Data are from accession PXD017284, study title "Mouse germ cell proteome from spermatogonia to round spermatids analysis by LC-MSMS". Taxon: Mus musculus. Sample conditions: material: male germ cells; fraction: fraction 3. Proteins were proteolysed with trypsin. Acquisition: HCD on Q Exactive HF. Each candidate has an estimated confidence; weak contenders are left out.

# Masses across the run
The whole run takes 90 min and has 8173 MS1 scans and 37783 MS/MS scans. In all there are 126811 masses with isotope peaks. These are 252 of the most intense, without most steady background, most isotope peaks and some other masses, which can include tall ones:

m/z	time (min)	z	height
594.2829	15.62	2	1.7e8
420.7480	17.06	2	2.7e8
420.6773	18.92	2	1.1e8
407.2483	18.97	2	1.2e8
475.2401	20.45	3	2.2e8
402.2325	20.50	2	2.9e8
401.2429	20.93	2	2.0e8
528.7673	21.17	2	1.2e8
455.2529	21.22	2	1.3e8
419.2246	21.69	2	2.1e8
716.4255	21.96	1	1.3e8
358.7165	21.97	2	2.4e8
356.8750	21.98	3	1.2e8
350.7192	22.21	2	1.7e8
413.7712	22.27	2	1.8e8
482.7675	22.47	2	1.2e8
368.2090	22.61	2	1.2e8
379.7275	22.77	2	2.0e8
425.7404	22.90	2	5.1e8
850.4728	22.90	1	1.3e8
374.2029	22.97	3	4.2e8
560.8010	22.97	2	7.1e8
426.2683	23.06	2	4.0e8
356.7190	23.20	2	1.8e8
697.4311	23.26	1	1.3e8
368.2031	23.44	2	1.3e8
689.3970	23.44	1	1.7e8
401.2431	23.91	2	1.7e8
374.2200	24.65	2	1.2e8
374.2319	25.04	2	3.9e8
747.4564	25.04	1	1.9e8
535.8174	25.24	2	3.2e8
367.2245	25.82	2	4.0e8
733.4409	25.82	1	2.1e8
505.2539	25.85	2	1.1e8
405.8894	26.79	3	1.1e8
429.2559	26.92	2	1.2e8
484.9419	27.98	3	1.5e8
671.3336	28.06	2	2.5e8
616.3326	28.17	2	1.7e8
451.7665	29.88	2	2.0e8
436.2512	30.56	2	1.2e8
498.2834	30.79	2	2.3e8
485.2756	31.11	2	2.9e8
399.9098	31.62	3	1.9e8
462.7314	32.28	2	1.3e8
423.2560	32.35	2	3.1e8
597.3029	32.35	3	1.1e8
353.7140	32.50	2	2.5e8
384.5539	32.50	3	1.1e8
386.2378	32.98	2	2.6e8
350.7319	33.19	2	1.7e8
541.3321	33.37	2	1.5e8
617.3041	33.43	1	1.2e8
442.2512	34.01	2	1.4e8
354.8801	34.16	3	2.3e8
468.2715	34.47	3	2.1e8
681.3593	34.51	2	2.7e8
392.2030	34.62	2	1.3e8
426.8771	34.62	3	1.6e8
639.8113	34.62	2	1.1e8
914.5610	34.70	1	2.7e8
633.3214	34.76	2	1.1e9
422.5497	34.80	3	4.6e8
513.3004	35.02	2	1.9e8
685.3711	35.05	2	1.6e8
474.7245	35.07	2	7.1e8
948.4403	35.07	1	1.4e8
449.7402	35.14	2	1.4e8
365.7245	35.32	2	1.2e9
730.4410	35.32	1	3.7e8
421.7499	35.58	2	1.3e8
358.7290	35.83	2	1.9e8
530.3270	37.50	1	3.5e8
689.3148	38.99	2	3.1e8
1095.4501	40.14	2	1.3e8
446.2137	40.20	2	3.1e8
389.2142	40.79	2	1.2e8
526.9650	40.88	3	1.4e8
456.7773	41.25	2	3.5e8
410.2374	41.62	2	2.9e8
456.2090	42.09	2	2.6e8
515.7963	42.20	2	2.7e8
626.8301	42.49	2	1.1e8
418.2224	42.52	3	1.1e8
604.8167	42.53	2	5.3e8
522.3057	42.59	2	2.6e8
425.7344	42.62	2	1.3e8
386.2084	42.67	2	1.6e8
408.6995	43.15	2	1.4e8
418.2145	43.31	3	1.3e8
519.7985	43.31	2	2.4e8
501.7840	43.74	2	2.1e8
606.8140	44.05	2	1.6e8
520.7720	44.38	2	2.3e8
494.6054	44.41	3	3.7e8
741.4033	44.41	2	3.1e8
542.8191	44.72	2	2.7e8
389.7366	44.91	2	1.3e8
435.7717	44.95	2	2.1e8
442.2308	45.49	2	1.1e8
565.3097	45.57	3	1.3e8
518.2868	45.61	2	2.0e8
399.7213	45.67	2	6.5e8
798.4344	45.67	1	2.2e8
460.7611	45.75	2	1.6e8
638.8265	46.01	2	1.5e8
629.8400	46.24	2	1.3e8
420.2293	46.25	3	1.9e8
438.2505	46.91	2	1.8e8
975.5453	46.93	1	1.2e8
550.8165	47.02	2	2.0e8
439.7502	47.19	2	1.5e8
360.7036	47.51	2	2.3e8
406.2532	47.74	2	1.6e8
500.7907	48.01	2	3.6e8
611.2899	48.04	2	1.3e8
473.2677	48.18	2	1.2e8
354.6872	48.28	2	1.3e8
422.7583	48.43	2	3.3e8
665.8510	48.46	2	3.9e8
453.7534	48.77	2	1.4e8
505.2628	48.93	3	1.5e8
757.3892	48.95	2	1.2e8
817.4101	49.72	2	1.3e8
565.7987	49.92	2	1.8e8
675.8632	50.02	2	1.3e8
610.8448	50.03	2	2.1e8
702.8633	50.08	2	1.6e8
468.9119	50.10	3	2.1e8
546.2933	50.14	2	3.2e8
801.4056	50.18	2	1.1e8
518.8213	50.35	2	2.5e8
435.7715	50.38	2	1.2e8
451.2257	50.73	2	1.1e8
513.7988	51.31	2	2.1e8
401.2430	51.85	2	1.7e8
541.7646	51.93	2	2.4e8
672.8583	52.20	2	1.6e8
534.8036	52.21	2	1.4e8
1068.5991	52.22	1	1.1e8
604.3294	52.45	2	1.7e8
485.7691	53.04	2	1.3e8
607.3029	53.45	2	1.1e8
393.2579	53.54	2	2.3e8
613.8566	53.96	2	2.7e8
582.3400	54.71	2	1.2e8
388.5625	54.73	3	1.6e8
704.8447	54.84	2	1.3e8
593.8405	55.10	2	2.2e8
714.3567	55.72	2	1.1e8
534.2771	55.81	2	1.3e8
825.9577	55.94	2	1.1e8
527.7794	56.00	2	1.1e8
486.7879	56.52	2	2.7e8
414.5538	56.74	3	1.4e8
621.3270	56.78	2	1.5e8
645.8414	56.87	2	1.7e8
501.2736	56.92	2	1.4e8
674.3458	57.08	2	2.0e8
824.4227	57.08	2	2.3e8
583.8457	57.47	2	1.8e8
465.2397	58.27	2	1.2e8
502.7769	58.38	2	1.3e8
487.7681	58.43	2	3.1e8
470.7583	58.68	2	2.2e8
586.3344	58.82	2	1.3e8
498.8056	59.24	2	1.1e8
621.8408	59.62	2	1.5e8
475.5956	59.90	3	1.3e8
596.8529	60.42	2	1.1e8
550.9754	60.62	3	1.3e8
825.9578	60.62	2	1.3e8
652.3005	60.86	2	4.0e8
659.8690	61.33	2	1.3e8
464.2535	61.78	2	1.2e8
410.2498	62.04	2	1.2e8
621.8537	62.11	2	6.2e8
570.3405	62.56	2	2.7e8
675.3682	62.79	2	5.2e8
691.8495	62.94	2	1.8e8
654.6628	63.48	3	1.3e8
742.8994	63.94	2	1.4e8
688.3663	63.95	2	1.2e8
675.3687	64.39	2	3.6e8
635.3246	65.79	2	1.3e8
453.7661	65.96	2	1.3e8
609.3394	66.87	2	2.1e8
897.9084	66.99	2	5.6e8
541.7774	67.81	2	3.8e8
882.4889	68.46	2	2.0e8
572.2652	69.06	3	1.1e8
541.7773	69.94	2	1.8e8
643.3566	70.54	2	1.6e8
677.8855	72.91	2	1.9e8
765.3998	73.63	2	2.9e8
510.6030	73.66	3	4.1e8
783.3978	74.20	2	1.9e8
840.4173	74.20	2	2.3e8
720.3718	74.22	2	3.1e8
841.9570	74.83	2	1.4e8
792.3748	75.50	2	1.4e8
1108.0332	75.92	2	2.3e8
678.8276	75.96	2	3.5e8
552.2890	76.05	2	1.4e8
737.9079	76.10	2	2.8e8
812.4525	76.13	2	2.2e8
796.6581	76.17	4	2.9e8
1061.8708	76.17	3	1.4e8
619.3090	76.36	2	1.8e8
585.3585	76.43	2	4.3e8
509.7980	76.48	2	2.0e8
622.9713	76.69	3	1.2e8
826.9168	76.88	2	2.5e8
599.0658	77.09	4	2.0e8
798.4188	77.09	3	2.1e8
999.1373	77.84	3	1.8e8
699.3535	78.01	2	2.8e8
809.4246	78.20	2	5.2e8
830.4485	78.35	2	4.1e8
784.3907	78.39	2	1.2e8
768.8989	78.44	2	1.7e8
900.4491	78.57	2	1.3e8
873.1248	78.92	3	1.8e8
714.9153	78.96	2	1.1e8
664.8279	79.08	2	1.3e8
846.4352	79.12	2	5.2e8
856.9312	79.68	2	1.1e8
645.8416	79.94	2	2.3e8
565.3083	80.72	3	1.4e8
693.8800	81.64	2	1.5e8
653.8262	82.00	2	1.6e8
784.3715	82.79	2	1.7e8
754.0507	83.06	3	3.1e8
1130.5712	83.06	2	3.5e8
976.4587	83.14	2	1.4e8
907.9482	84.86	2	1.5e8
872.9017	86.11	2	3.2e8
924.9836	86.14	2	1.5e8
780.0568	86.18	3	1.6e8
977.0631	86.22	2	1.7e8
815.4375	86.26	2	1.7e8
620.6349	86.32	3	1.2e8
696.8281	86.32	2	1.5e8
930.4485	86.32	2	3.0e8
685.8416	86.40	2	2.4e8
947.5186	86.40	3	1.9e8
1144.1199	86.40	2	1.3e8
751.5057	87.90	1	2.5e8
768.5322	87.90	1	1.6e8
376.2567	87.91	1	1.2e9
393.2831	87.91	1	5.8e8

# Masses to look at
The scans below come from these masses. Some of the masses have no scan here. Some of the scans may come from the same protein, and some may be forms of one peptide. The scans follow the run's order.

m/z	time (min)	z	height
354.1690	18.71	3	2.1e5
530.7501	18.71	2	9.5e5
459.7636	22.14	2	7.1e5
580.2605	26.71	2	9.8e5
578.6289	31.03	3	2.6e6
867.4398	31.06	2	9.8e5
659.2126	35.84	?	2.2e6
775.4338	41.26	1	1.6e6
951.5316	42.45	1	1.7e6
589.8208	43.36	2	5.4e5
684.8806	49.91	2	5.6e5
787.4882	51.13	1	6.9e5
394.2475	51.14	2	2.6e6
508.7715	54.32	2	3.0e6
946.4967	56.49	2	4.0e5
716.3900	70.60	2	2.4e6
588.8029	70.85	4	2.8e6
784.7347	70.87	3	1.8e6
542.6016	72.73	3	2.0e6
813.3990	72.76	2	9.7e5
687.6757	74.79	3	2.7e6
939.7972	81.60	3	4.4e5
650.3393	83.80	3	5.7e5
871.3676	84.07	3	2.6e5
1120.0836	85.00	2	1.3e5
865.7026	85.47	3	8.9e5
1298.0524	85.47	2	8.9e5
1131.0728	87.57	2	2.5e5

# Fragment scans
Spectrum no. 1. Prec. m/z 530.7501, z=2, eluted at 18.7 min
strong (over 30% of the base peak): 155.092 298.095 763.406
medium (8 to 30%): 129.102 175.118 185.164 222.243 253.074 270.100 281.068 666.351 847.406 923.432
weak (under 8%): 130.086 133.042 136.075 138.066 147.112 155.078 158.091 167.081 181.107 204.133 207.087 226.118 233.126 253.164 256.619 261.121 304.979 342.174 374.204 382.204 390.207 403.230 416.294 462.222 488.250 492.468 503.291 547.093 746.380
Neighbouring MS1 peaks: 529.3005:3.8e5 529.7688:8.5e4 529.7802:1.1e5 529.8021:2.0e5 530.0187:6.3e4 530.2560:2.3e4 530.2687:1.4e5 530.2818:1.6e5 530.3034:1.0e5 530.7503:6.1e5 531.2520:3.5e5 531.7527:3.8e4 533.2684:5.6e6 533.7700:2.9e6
Best match: HC(cam)PYINTR
Estimated probability: 99%
Interpreted peaks:
y6	763.406
b2	298.095
y7	923.432
y1	175.118
a2	270.100
y5	666.351
internal PY	261.121
internal PY-28	233.126
imm. Y	136.075
y6^2	382.204
y4	503.291
y6-17	746.380
y1-17	158.091
imm. C(cam)	133.042
y3	390.207
y7^2	462.222
internal PYIN	488.250
internal PYI	374.204

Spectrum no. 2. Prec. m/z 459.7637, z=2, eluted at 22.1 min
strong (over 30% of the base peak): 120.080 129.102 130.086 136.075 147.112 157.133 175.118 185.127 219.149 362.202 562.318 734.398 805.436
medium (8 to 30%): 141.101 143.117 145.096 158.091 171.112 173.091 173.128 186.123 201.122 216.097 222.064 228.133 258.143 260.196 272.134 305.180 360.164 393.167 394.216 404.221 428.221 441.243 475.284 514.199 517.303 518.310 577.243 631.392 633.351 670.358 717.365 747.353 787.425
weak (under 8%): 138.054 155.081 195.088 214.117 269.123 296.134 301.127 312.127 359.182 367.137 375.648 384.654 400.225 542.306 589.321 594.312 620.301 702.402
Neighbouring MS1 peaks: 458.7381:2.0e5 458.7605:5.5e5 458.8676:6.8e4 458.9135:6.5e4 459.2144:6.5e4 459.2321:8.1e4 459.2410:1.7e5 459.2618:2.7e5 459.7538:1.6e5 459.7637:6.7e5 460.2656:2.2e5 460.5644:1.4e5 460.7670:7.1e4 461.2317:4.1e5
Best match: IATASIGGTK
Estimated probability: 99%
Interpreted peaks:
y1-18	129.102
y1	147.112
y8	734.398
a2	157.133
y1-17	130.086
y6	562.318
y4	362.202
b2	185.127
y9	805.436
internal GGT	216.097
y7	633.351
y5	475.284
internal SIG	258.143
y9-18	787.425
y3	305.180
internal IGG	228.133
y9-18^2	394.216

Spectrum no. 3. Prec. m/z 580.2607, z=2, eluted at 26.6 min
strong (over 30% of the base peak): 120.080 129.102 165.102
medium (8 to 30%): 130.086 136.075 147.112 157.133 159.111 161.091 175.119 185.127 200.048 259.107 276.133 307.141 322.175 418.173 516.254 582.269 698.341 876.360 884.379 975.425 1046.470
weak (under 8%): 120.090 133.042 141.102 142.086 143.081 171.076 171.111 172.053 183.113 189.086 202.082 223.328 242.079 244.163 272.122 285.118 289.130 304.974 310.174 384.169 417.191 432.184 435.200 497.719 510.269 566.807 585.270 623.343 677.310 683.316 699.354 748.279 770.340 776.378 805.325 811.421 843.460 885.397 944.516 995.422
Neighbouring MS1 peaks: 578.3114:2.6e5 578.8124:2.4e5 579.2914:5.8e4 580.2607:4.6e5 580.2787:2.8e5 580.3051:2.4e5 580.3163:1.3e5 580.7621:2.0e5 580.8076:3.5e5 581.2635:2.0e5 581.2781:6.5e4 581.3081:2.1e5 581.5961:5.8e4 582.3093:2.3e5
Best match: FQNSTFQC(cam)K
Estimated probability: 99%
Interpreted peaks:
imm. F	120.080
y1-18	129.102
b2	276.133
y1	147.112
y2	307.141
y1-17	130.086
y7	884.379
y3-17	418.173
y4	582.269
b2-17	259.107
y5	683.316
y6	770.340
y3-18	417.191
y8-17	995.422
y3	435.200
y8-18^2	497.719
imm. C(cam)	133.042
y2-18	289.130

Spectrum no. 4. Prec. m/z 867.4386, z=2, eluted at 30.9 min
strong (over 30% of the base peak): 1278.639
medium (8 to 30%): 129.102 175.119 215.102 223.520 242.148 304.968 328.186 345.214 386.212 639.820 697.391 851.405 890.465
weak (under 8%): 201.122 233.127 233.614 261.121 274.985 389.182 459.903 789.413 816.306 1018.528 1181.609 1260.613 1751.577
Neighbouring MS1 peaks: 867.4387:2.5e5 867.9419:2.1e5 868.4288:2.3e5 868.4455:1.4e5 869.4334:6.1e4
Best match: VDLQPYQTSSTKPNR
Estimated probability: 99%
Interpreted peaks:
y11	1278.639
y8	890.465
y3	386.212
y11^2	639.820
y1	175.119
b3	328.186
internal LQ	242.148
b2	215.102
internal QPY	389.182
y10	1181.609
y9	1018.528
internal PY-28	233.127
y11-18	1260.613
y7	789.413
internal PY	261.121

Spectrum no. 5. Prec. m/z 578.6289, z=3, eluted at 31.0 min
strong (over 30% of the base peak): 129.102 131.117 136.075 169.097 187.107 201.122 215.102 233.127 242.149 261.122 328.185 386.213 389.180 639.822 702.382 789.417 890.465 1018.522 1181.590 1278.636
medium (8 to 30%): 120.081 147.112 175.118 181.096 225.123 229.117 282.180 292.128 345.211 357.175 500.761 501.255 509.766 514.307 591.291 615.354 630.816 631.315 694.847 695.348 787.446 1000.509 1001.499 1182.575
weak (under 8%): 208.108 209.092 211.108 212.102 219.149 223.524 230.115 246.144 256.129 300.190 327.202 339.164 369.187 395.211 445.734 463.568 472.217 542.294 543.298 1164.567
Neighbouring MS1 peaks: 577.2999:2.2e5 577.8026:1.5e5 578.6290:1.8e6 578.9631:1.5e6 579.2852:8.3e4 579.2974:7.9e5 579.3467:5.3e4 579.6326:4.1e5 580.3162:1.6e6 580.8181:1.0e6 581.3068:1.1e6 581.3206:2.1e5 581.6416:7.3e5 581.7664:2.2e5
The same neutral mass as scan 4, in a different charge state and at about the same time. Shared peaks include that scan's y1, y3, y7, y8, y9, y10, y11 and y11^2.
Best match: VDLQPYQTSSTKPNR
Estimated probability: 99%
Interpreted peaks:
y8	890.465
y11^2	639.822
internal PY-28	233.127
y3	386.213
y7	789.417
b2	215.102
y9	1018.522
internal PY	261.122
imm. Y	136.075
internal LQ	242.149
internal DL-28	201.122
internal QPY	389.180
a2	187.107
b3	328.185
y11	1278.636
y10	1181.590
y6	702.382
y1	175.118
y12-18^2 M+1	695.348
y10^2	591.291
y9-17^2	501.255
y12-18^2	694.847
internal DL	229.117
internal YQ	292.128
y9-17	1001.499
y5	615.354
y9^2	509.766
y4	514.307
y9-18^2	500.761
y11-17^2	631.315
y11-18^2	630.816
internal DLQ	357.175
y9-18	1000.509
internal PN	212.102
y3-17	369.187
y8^2	445.734
a3	300.190
internal QT	230.115
internal TKP	327.202
y10-17	1164.567
y7^2	395.211

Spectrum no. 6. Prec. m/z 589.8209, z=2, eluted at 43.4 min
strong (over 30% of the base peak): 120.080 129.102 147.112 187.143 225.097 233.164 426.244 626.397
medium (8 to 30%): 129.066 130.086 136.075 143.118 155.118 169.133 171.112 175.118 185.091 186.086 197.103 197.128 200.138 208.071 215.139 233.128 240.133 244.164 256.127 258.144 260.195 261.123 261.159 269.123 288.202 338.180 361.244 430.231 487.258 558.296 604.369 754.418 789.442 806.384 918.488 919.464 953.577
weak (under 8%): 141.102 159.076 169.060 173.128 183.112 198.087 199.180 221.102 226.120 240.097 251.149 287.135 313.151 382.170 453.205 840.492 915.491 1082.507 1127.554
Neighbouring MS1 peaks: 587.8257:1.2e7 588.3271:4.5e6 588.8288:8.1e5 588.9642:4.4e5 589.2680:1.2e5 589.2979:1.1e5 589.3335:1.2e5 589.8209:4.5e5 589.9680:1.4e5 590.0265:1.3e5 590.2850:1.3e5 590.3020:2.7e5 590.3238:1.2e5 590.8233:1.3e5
Best match: FLEGQSGVTIK
Estimated probability: 99%
Interpreted peaks:
imm. F	120.080
a2	233.164
y1-18	129.102
y1	147.112
y9	918.488
y1-17	130.086
y8	789.442
b2	261.159
y3	361.244
internal GVT-18	240.133
y6	604.369
y2	260.195
internal GVT	258.144

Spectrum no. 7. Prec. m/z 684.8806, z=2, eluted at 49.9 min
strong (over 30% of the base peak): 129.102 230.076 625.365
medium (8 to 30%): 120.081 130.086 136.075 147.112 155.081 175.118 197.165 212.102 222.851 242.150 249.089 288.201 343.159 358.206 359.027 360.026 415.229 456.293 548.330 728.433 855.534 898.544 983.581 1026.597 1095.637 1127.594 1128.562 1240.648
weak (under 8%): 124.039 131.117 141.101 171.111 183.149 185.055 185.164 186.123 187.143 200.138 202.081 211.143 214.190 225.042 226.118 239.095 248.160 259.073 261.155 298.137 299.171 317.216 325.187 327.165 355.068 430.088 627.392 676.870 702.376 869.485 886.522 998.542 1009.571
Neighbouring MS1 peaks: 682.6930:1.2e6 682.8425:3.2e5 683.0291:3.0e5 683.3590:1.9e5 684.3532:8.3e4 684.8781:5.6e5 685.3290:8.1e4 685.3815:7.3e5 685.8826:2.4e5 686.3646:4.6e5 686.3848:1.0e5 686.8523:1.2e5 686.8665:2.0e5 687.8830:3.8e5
Best match: KIEEMLPLGPNK
Estimated probability: 99%
Interpreted peaks:
y1-18	129.102
y6	625.365
y10	1127.594
y1	147.112
y4	415.229
y1-17	130.086
y3	358.206
y11	1240.648
y9	998.542
y8	869.485
y2	261.155
a2	214.190

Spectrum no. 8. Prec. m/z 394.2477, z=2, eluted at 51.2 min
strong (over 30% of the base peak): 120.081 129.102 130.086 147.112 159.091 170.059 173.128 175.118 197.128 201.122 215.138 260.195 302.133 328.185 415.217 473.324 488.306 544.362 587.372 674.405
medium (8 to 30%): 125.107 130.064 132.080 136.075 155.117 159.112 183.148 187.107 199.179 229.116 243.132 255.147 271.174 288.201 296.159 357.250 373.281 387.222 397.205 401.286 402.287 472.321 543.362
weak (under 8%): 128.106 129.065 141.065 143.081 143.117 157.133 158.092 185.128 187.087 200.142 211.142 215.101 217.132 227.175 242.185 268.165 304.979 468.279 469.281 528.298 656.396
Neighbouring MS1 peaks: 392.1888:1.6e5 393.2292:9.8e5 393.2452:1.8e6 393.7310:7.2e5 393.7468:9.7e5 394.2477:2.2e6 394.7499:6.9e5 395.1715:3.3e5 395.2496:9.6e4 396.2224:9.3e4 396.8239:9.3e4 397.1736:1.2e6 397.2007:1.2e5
Best match: LSVDLIK
Estimated probability: 99%
Interpreted peaks:
internal SVD	302.133
y6	674.405
y1	147.112
b4	415.217
a2	173.128
y2	260.195
y1-18	129.102
y5	587.372
b2	201.122
y1-17	130.086
internal VDL	328.185
y4	488.306
a4	387.222
y3	373.281
b4-18	397.205
y2-18	242.185
y6-18	656.396
b5	528.298

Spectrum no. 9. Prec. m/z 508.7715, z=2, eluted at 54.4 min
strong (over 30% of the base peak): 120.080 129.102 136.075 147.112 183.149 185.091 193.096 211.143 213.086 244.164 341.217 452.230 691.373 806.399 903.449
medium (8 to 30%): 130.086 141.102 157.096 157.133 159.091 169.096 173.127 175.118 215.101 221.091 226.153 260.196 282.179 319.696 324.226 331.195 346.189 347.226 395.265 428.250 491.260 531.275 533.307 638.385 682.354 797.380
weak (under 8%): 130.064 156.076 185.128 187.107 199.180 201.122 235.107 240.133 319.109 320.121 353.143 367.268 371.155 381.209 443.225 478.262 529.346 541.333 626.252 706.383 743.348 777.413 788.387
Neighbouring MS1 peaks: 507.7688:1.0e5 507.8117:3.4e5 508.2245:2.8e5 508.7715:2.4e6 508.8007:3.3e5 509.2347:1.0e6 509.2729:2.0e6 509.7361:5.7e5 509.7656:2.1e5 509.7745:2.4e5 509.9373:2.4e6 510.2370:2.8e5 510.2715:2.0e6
Best match: LPDGTWSLK
Estimated probability: 99%
Interpreted peaks:
y7	806.399
y8^2	452.230
y6	691.373
y1	147.112
y1-18	129.102
a2	183.149
y8	903.449
b2	211.143
y1-17	130.086
y3	347.226
imm. W	159.091
y2	260.196
y4	533.307
y6^2	346.189
y8-18^2	443.225
y7-18	788.387
internal PDGT	371.155
Likely co-fragmented peptide: GYDGFFSPK, 2+, precursor 509.23. Ions: b2 221.091, y2 244.164, y3 331.195, y4 478.262, y6 682.354, y7 797.380

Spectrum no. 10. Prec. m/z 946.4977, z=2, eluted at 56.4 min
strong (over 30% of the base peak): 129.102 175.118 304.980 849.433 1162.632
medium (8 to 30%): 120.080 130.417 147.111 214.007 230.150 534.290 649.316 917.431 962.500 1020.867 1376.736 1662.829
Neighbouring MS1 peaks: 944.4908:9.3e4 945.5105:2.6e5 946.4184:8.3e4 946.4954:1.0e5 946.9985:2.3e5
Best match: TKGDNTISLISIDSGSGVK
Estimated probability: 90%
Interpreted peaks:
y1-18	129.102
y12	1162.632
y9	849.433
y6	534.290
b2	230.150
y1	147.111
y7	649.316
y10	962.500
y17	1662.829

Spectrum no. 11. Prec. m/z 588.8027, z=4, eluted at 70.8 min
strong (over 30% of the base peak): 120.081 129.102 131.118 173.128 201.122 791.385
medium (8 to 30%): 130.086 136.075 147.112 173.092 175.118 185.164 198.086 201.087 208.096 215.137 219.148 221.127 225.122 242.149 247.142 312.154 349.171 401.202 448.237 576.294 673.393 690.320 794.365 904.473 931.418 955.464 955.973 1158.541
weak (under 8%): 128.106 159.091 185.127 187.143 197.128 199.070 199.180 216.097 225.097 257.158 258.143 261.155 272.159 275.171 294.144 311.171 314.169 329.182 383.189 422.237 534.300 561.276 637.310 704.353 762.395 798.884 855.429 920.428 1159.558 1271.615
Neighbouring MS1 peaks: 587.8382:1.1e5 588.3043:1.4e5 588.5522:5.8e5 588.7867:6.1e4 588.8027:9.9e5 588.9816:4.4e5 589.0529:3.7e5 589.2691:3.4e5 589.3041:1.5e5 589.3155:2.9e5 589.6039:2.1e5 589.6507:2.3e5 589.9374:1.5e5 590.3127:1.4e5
Best match: LQSIAELTSHLNIHNEEFQK at M+1
Estimated probability: 99%
Interpreted peaks:
imm. F	120.081
y1-18	129.102
b2	242.149
y1	147.112
b2-17	225.122
y1-17	130.086
y9	1158.541
y16^2 M+1	955.973
y7	931.418
b3-17	312.154
internal SIAE	401.202
y6	794.365
y16^2	955.464
y14^2	855.429
y2-17	258.143
internal SIA	272.159
b3-18	311.171
y3	422.237
internal IAE	314.169
y13^2	798.884
y2	275.171
y10	1271.615
b3	329.182
y2-18	257.158
y16^3	637.310

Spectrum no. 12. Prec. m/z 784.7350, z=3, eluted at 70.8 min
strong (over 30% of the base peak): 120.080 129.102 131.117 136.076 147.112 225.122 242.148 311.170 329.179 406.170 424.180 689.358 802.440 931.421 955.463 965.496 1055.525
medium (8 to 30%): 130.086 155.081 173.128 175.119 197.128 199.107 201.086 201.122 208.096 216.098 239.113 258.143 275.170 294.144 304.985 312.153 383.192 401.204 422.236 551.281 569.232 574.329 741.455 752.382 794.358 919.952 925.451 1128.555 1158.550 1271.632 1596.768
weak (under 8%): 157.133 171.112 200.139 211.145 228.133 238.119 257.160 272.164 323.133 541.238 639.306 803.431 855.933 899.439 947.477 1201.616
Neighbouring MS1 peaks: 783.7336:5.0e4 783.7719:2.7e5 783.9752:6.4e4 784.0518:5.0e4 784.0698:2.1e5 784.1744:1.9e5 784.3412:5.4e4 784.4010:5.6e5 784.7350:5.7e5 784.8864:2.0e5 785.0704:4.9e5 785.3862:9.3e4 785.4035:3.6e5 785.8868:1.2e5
Best match: LQSIAELTSHLNIHNEEFQK at M+1
Estimated probability: 99%
Interpreted peaks:
b2	242.148
b3	329.179
b2-17	225.122
y1-18	129.102
b3-18	311.170
y16^2	955.463
imm. F	120.080
y1	147.112
y18^2	1055.525
y7	931.421
y6	794.358
internal SI	201.122
y3	422.236
internal SI-28	173.128
y1-17	130.086
y2-17	258.143
y9	1158.550
internal AE	201.086
y10	1271.632
internal QS	216.098
y4	551.281
y2	275.170
internal SIAE	401.204
y15^2	919.952
y13	1596.768
b3-17	312.153
internal LN	228.133
internal LN-28	200.139
y2-18	257.160

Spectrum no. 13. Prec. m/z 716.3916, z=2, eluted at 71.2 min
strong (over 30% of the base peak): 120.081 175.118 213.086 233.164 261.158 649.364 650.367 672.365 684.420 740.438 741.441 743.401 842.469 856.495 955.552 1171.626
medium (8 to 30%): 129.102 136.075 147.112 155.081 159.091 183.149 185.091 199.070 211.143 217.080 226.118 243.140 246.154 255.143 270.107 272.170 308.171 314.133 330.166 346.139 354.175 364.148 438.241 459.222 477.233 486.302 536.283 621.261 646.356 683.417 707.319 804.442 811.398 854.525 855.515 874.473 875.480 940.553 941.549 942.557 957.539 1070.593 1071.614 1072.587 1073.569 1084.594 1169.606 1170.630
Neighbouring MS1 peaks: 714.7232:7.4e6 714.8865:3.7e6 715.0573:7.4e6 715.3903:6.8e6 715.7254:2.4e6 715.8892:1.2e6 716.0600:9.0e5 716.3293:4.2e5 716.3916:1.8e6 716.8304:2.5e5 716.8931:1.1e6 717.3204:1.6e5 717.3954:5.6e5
Best match: LFSELVAGETLPR
Estimated probability: 99%
Interpreted peaks:
y7	743.401
imm. F	120.081
a2	233.164
y8	842.469
y11	1171.626
y6	672.365
b2	261.158
y1	175.118
y9	955.552
internal SEL	330.166
internal SE	217.080
y2	272.170
y4	486.302
y2-17	255.143
b4	477.233
internal LP-28	183.149
y10	1084.594
b4-18	459.222
internal SE-18	199.070
internal FSE	364.148
internal LP	211.143
internal FSE-18	346.139

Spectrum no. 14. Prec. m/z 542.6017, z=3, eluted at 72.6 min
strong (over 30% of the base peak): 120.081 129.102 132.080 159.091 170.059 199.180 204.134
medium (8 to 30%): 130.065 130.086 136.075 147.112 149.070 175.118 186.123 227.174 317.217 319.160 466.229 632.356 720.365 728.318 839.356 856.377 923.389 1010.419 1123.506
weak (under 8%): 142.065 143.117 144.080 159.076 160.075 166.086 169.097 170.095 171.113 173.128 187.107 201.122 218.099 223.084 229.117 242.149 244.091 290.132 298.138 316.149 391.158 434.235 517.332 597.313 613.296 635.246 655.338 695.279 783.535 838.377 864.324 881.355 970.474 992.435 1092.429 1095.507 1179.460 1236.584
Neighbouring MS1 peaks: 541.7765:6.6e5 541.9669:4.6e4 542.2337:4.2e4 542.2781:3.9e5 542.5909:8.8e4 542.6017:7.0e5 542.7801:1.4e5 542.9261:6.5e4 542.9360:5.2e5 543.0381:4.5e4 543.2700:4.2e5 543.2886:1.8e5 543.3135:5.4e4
Best match: WMDRYEIDSLIGK
Estimated probability: 99%
Interpreted peaks:
y2	204.134
imm. W	159.091
y1-18	129.102
imm. Y	136.075
y1	147.112
y1-17	130.086
y3	317.217
y2-18	186.123
y6	632.356
y12^2	720.365
internal IDS-18	298.138
internal IDS	316.149
y5	517.332
b6-17	864.324
y2-17	187.107
b6	881.355
a2	290.132

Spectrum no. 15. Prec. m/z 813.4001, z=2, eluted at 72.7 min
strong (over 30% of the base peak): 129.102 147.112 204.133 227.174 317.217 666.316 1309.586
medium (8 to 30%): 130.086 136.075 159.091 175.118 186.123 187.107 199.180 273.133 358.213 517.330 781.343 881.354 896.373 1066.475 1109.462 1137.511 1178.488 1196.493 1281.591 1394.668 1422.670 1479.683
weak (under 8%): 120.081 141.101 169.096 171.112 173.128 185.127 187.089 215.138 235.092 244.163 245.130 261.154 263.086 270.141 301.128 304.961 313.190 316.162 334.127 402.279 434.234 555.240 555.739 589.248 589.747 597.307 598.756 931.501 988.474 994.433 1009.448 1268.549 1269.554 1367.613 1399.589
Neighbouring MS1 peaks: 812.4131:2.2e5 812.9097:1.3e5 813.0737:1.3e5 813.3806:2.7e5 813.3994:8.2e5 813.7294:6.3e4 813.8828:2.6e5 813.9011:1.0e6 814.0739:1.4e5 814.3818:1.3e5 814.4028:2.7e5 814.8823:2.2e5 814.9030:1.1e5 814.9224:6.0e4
The same neutral mass as scan 14, in a different charge state and at about the same time. Shared peaks include scan 14's b6, y1, y2, y3 and y5.
Best match: WMDRYEIDSLIGK
Estimated probability: 99%
Interpreted peaks:
y2	204.133
b10	1309.586
y1-18	129.102
internal LI	227.174
y3	317.217
y1	147.112
b8	1109.462
internal LI-28	199.180
b9	1196.493
y1-17	130.086
a10	1281.591
y2-18	186.123
imm. Y	136.075
a11	1394.668
imm. W	159.091
b11	1422.670
b9-18	1178.488
b6	881.354
y5	517.330
b12	1479.683
y2-17	187.107
b9-18^2	589.747
b4	589.248
b8^2 M+1	555.739
b7	994.433
b8^2	555.240
b9^2	598.756
internal IG	171.112

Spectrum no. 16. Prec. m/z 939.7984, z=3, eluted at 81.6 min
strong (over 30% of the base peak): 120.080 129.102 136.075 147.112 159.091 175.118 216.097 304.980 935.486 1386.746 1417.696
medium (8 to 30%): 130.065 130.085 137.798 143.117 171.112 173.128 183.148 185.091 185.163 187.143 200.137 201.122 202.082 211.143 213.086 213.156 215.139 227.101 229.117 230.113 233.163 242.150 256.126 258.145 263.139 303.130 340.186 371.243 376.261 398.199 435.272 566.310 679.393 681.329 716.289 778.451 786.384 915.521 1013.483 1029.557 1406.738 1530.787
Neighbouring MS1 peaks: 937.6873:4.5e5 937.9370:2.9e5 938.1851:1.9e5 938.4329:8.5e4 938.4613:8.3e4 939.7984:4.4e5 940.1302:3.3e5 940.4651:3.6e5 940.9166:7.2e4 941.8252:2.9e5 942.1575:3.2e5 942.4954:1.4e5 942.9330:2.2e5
Best match: ISNTESSQTPELIEMQNHVIMFLR
Estimated probability: 90%
Interpreted peaks:
imm. F	120.080
y1	175.118
y11	1417.696
y15^2	935.486
b2	201.122
y5	679.393
internal PEL	340.186
y12	1530.787
b4-18	398.199
y4	566.310
y7	915.521
internal SNT	303.130
y8	1029.557
a2	173.128
y3	435.272
y6	778.451

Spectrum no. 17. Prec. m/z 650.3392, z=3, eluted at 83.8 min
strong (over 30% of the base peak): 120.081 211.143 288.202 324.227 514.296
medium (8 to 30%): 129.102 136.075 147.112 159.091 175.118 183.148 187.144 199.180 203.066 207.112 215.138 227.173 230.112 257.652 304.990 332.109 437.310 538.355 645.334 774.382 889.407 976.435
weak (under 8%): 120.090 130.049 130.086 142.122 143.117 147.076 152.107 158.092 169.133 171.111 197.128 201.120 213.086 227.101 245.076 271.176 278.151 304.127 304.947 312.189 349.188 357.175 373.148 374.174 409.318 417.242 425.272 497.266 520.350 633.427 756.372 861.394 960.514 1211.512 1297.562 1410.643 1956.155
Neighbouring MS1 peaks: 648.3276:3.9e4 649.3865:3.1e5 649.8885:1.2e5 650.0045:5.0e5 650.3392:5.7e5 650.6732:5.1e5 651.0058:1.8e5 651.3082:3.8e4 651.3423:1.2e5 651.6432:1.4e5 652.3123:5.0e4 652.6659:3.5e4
Best match: not identified

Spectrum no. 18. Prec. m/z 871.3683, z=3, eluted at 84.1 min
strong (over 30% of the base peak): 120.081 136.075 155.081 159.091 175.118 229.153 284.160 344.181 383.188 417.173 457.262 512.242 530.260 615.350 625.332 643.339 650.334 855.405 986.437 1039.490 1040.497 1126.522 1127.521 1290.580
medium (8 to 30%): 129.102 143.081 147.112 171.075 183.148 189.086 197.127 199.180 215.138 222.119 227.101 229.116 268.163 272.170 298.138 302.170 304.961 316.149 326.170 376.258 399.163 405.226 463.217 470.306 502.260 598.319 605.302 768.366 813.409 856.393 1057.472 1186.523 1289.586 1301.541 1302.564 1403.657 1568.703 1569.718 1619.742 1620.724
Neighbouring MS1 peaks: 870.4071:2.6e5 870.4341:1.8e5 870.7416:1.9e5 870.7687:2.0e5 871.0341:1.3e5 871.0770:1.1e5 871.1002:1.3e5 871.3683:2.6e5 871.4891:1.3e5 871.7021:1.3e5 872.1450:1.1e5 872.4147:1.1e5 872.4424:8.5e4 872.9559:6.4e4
Best match: MMQEAM(ox)SAFPGIDEAMSYAEVMR at M+1
Estimated probability: 55%
Competing matches: MM(ox)QEAMSAFPGIDEAMSYAEVMR at M+1 (prob. 25%); M(ox)MQEAMSAFPGIDEAMSYAEVMR at M+1 (prob. 10%)
Interpreted peaks for the leading candidate:
imm. F	120.081
imm. Y	136.075
y1	175.118
y7	855.405
y8	986.437
internal PGID	383.188
y11	1301.541
y6	768.366
y5	605.302
y9	1057.472
y14 M+1	1569.718
y14	1568.703
y10	1186.523
internal YAEV	463.217
internal PGI	268.163
y3	405.226

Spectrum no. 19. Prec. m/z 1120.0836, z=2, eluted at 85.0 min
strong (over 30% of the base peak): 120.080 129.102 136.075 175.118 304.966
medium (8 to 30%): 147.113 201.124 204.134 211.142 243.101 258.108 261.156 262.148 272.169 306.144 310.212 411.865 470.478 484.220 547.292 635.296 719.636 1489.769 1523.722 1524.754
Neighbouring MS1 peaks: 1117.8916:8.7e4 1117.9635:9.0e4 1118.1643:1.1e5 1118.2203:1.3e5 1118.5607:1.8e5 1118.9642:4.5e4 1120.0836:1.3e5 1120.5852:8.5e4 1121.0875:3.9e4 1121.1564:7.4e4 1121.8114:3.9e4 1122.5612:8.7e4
Best match: no reliable match

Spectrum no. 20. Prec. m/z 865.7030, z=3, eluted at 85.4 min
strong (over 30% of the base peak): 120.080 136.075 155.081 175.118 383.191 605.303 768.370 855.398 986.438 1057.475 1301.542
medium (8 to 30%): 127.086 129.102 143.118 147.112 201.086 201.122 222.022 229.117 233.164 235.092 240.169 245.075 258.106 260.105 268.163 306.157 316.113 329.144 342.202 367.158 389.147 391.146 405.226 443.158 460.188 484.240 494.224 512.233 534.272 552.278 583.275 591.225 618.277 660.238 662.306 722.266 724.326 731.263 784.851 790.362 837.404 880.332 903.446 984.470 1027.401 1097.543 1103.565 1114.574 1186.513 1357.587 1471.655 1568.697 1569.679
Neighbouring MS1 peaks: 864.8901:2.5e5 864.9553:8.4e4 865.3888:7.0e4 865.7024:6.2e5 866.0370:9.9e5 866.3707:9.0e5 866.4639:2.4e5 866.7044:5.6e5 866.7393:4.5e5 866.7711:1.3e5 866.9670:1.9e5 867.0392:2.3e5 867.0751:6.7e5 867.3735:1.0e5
Best match: MMQEAMSAFPGIDEAMSYAEVMR
Estimated probability: 99%
Interpreted peaks:
y7	855.398
internal PGID	383.191
y8	986.438
imm. F	120.080
y11	1301.542
y9	1057.475
y1	175.118
y6	768.370
y5	605.303
internal PG	155.081
imm. Y	136.075
internal PGIDE	512.233
y3	405.226
internal ID	229.117
internal MQ	260.105
y10	1186.513
y14^2	784.851
y4	534.272
internal PGI	268.163
internal QEA	329.144
b2-18	245.075
y14	1568.697
b5	591.225
internal ID-28	201.122
y2	306.157
internal DEA	316.113
internal PG-28	127.086
internal QE	258.106
y13	1471.655
b8	880.332
b3	391.146
a2	235.092
b9	1027.401
internal MQE	389.147
internal EA	201.086
b6	722.266

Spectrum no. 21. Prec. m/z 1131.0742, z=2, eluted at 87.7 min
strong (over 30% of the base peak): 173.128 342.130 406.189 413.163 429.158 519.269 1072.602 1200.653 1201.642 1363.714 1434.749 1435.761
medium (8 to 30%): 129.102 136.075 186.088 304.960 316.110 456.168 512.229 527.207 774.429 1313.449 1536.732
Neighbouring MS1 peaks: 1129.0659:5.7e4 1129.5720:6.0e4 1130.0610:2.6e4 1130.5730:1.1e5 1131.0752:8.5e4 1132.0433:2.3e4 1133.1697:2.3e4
Best match: not identified

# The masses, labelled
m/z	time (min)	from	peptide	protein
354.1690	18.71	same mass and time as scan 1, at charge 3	HC(cam)PYINTR	Znf462
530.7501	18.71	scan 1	HC(cam)PYINTR	Znf462
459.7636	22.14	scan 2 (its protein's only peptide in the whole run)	IATASIGGTK	Vps13d (rests on one peptide)
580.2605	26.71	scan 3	FQNSTFQC(cam)K	Znf462
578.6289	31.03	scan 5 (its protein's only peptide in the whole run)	VDLQPYQTSSTKPNR	Aggf1 (rests on one peptide)
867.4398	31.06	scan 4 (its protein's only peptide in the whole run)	VDLQPYQTSSTKPNR	Aggf1 (rests on one peptide)
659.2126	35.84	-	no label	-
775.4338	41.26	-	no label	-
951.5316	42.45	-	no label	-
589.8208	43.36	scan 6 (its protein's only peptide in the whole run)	FLEGQSGVTIK	Nek8 (rests on one peptide)
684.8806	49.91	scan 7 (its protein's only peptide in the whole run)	KIEEMLPLGPNK	Fam120b (rests on one peptide)
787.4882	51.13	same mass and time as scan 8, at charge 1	LSVDLIK	Dyrk1a (or a close relative)
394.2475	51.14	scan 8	LSVDLIK	Dyrk1a (or a close relative)
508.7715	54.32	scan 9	LPDGTWSLK	Dyrk1a
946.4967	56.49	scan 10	TKGDNTISLISIDSGSGVK	Hykk
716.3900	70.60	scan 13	LFSELVAGETLPR	Cep68
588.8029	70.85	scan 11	LQSIAELTSHLNIHNEEFQK at M+1	Znf462
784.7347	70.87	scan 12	LQSIAELTSHLNIHNEEFQK at M+1	Znf462
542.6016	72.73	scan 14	WMDRYEIDSLIGK	Dyrk1a
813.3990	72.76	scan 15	WMDRYEIDSLIGK	Dyrk1a
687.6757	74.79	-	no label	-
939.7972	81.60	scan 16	ISNTESSQTPELIEMQNHVIMFLR	Hykk
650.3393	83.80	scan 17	no label	-
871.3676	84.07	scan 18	MMQEAM(ox)SAFPGIDEAMSYAEVMR at M+1 (site uncertain)	Get3
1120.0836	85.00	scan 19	no label	-
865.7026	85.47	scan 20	MMQEAMSAFPGIDEAMSYAEVMR	Get3
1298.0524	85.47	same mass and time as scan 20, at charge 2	MMQEAMSAFPGIDEAMSYAEVMR	Get3
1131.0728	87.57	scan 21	no label	-

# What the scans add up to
- Scans 1, 3, 11 and 12: 3 peptides of Zinc finger protein 462 (Znf462, B1AWL2). These scans cover residues 1508-1515, 1876-1884 and 1890-1909 of its 2495 residues.
- Scans 8, 9, 14 and 15: 3 peptides of Dual specificity tyrosine-phosphorylation-regulated kinase 1A (Dyrk1a, Q61214). These scans cover residues 96-102, 155-167 and 398-406 of its 763 residues. 1 of the peptides could also come from a close relative.
- Scans 10 and 16: 2 peptides of Hydroxylysine kinase (Hykk, Q5U5V2). These scans cover residues 69-92 and 104-122 of its 376 residues.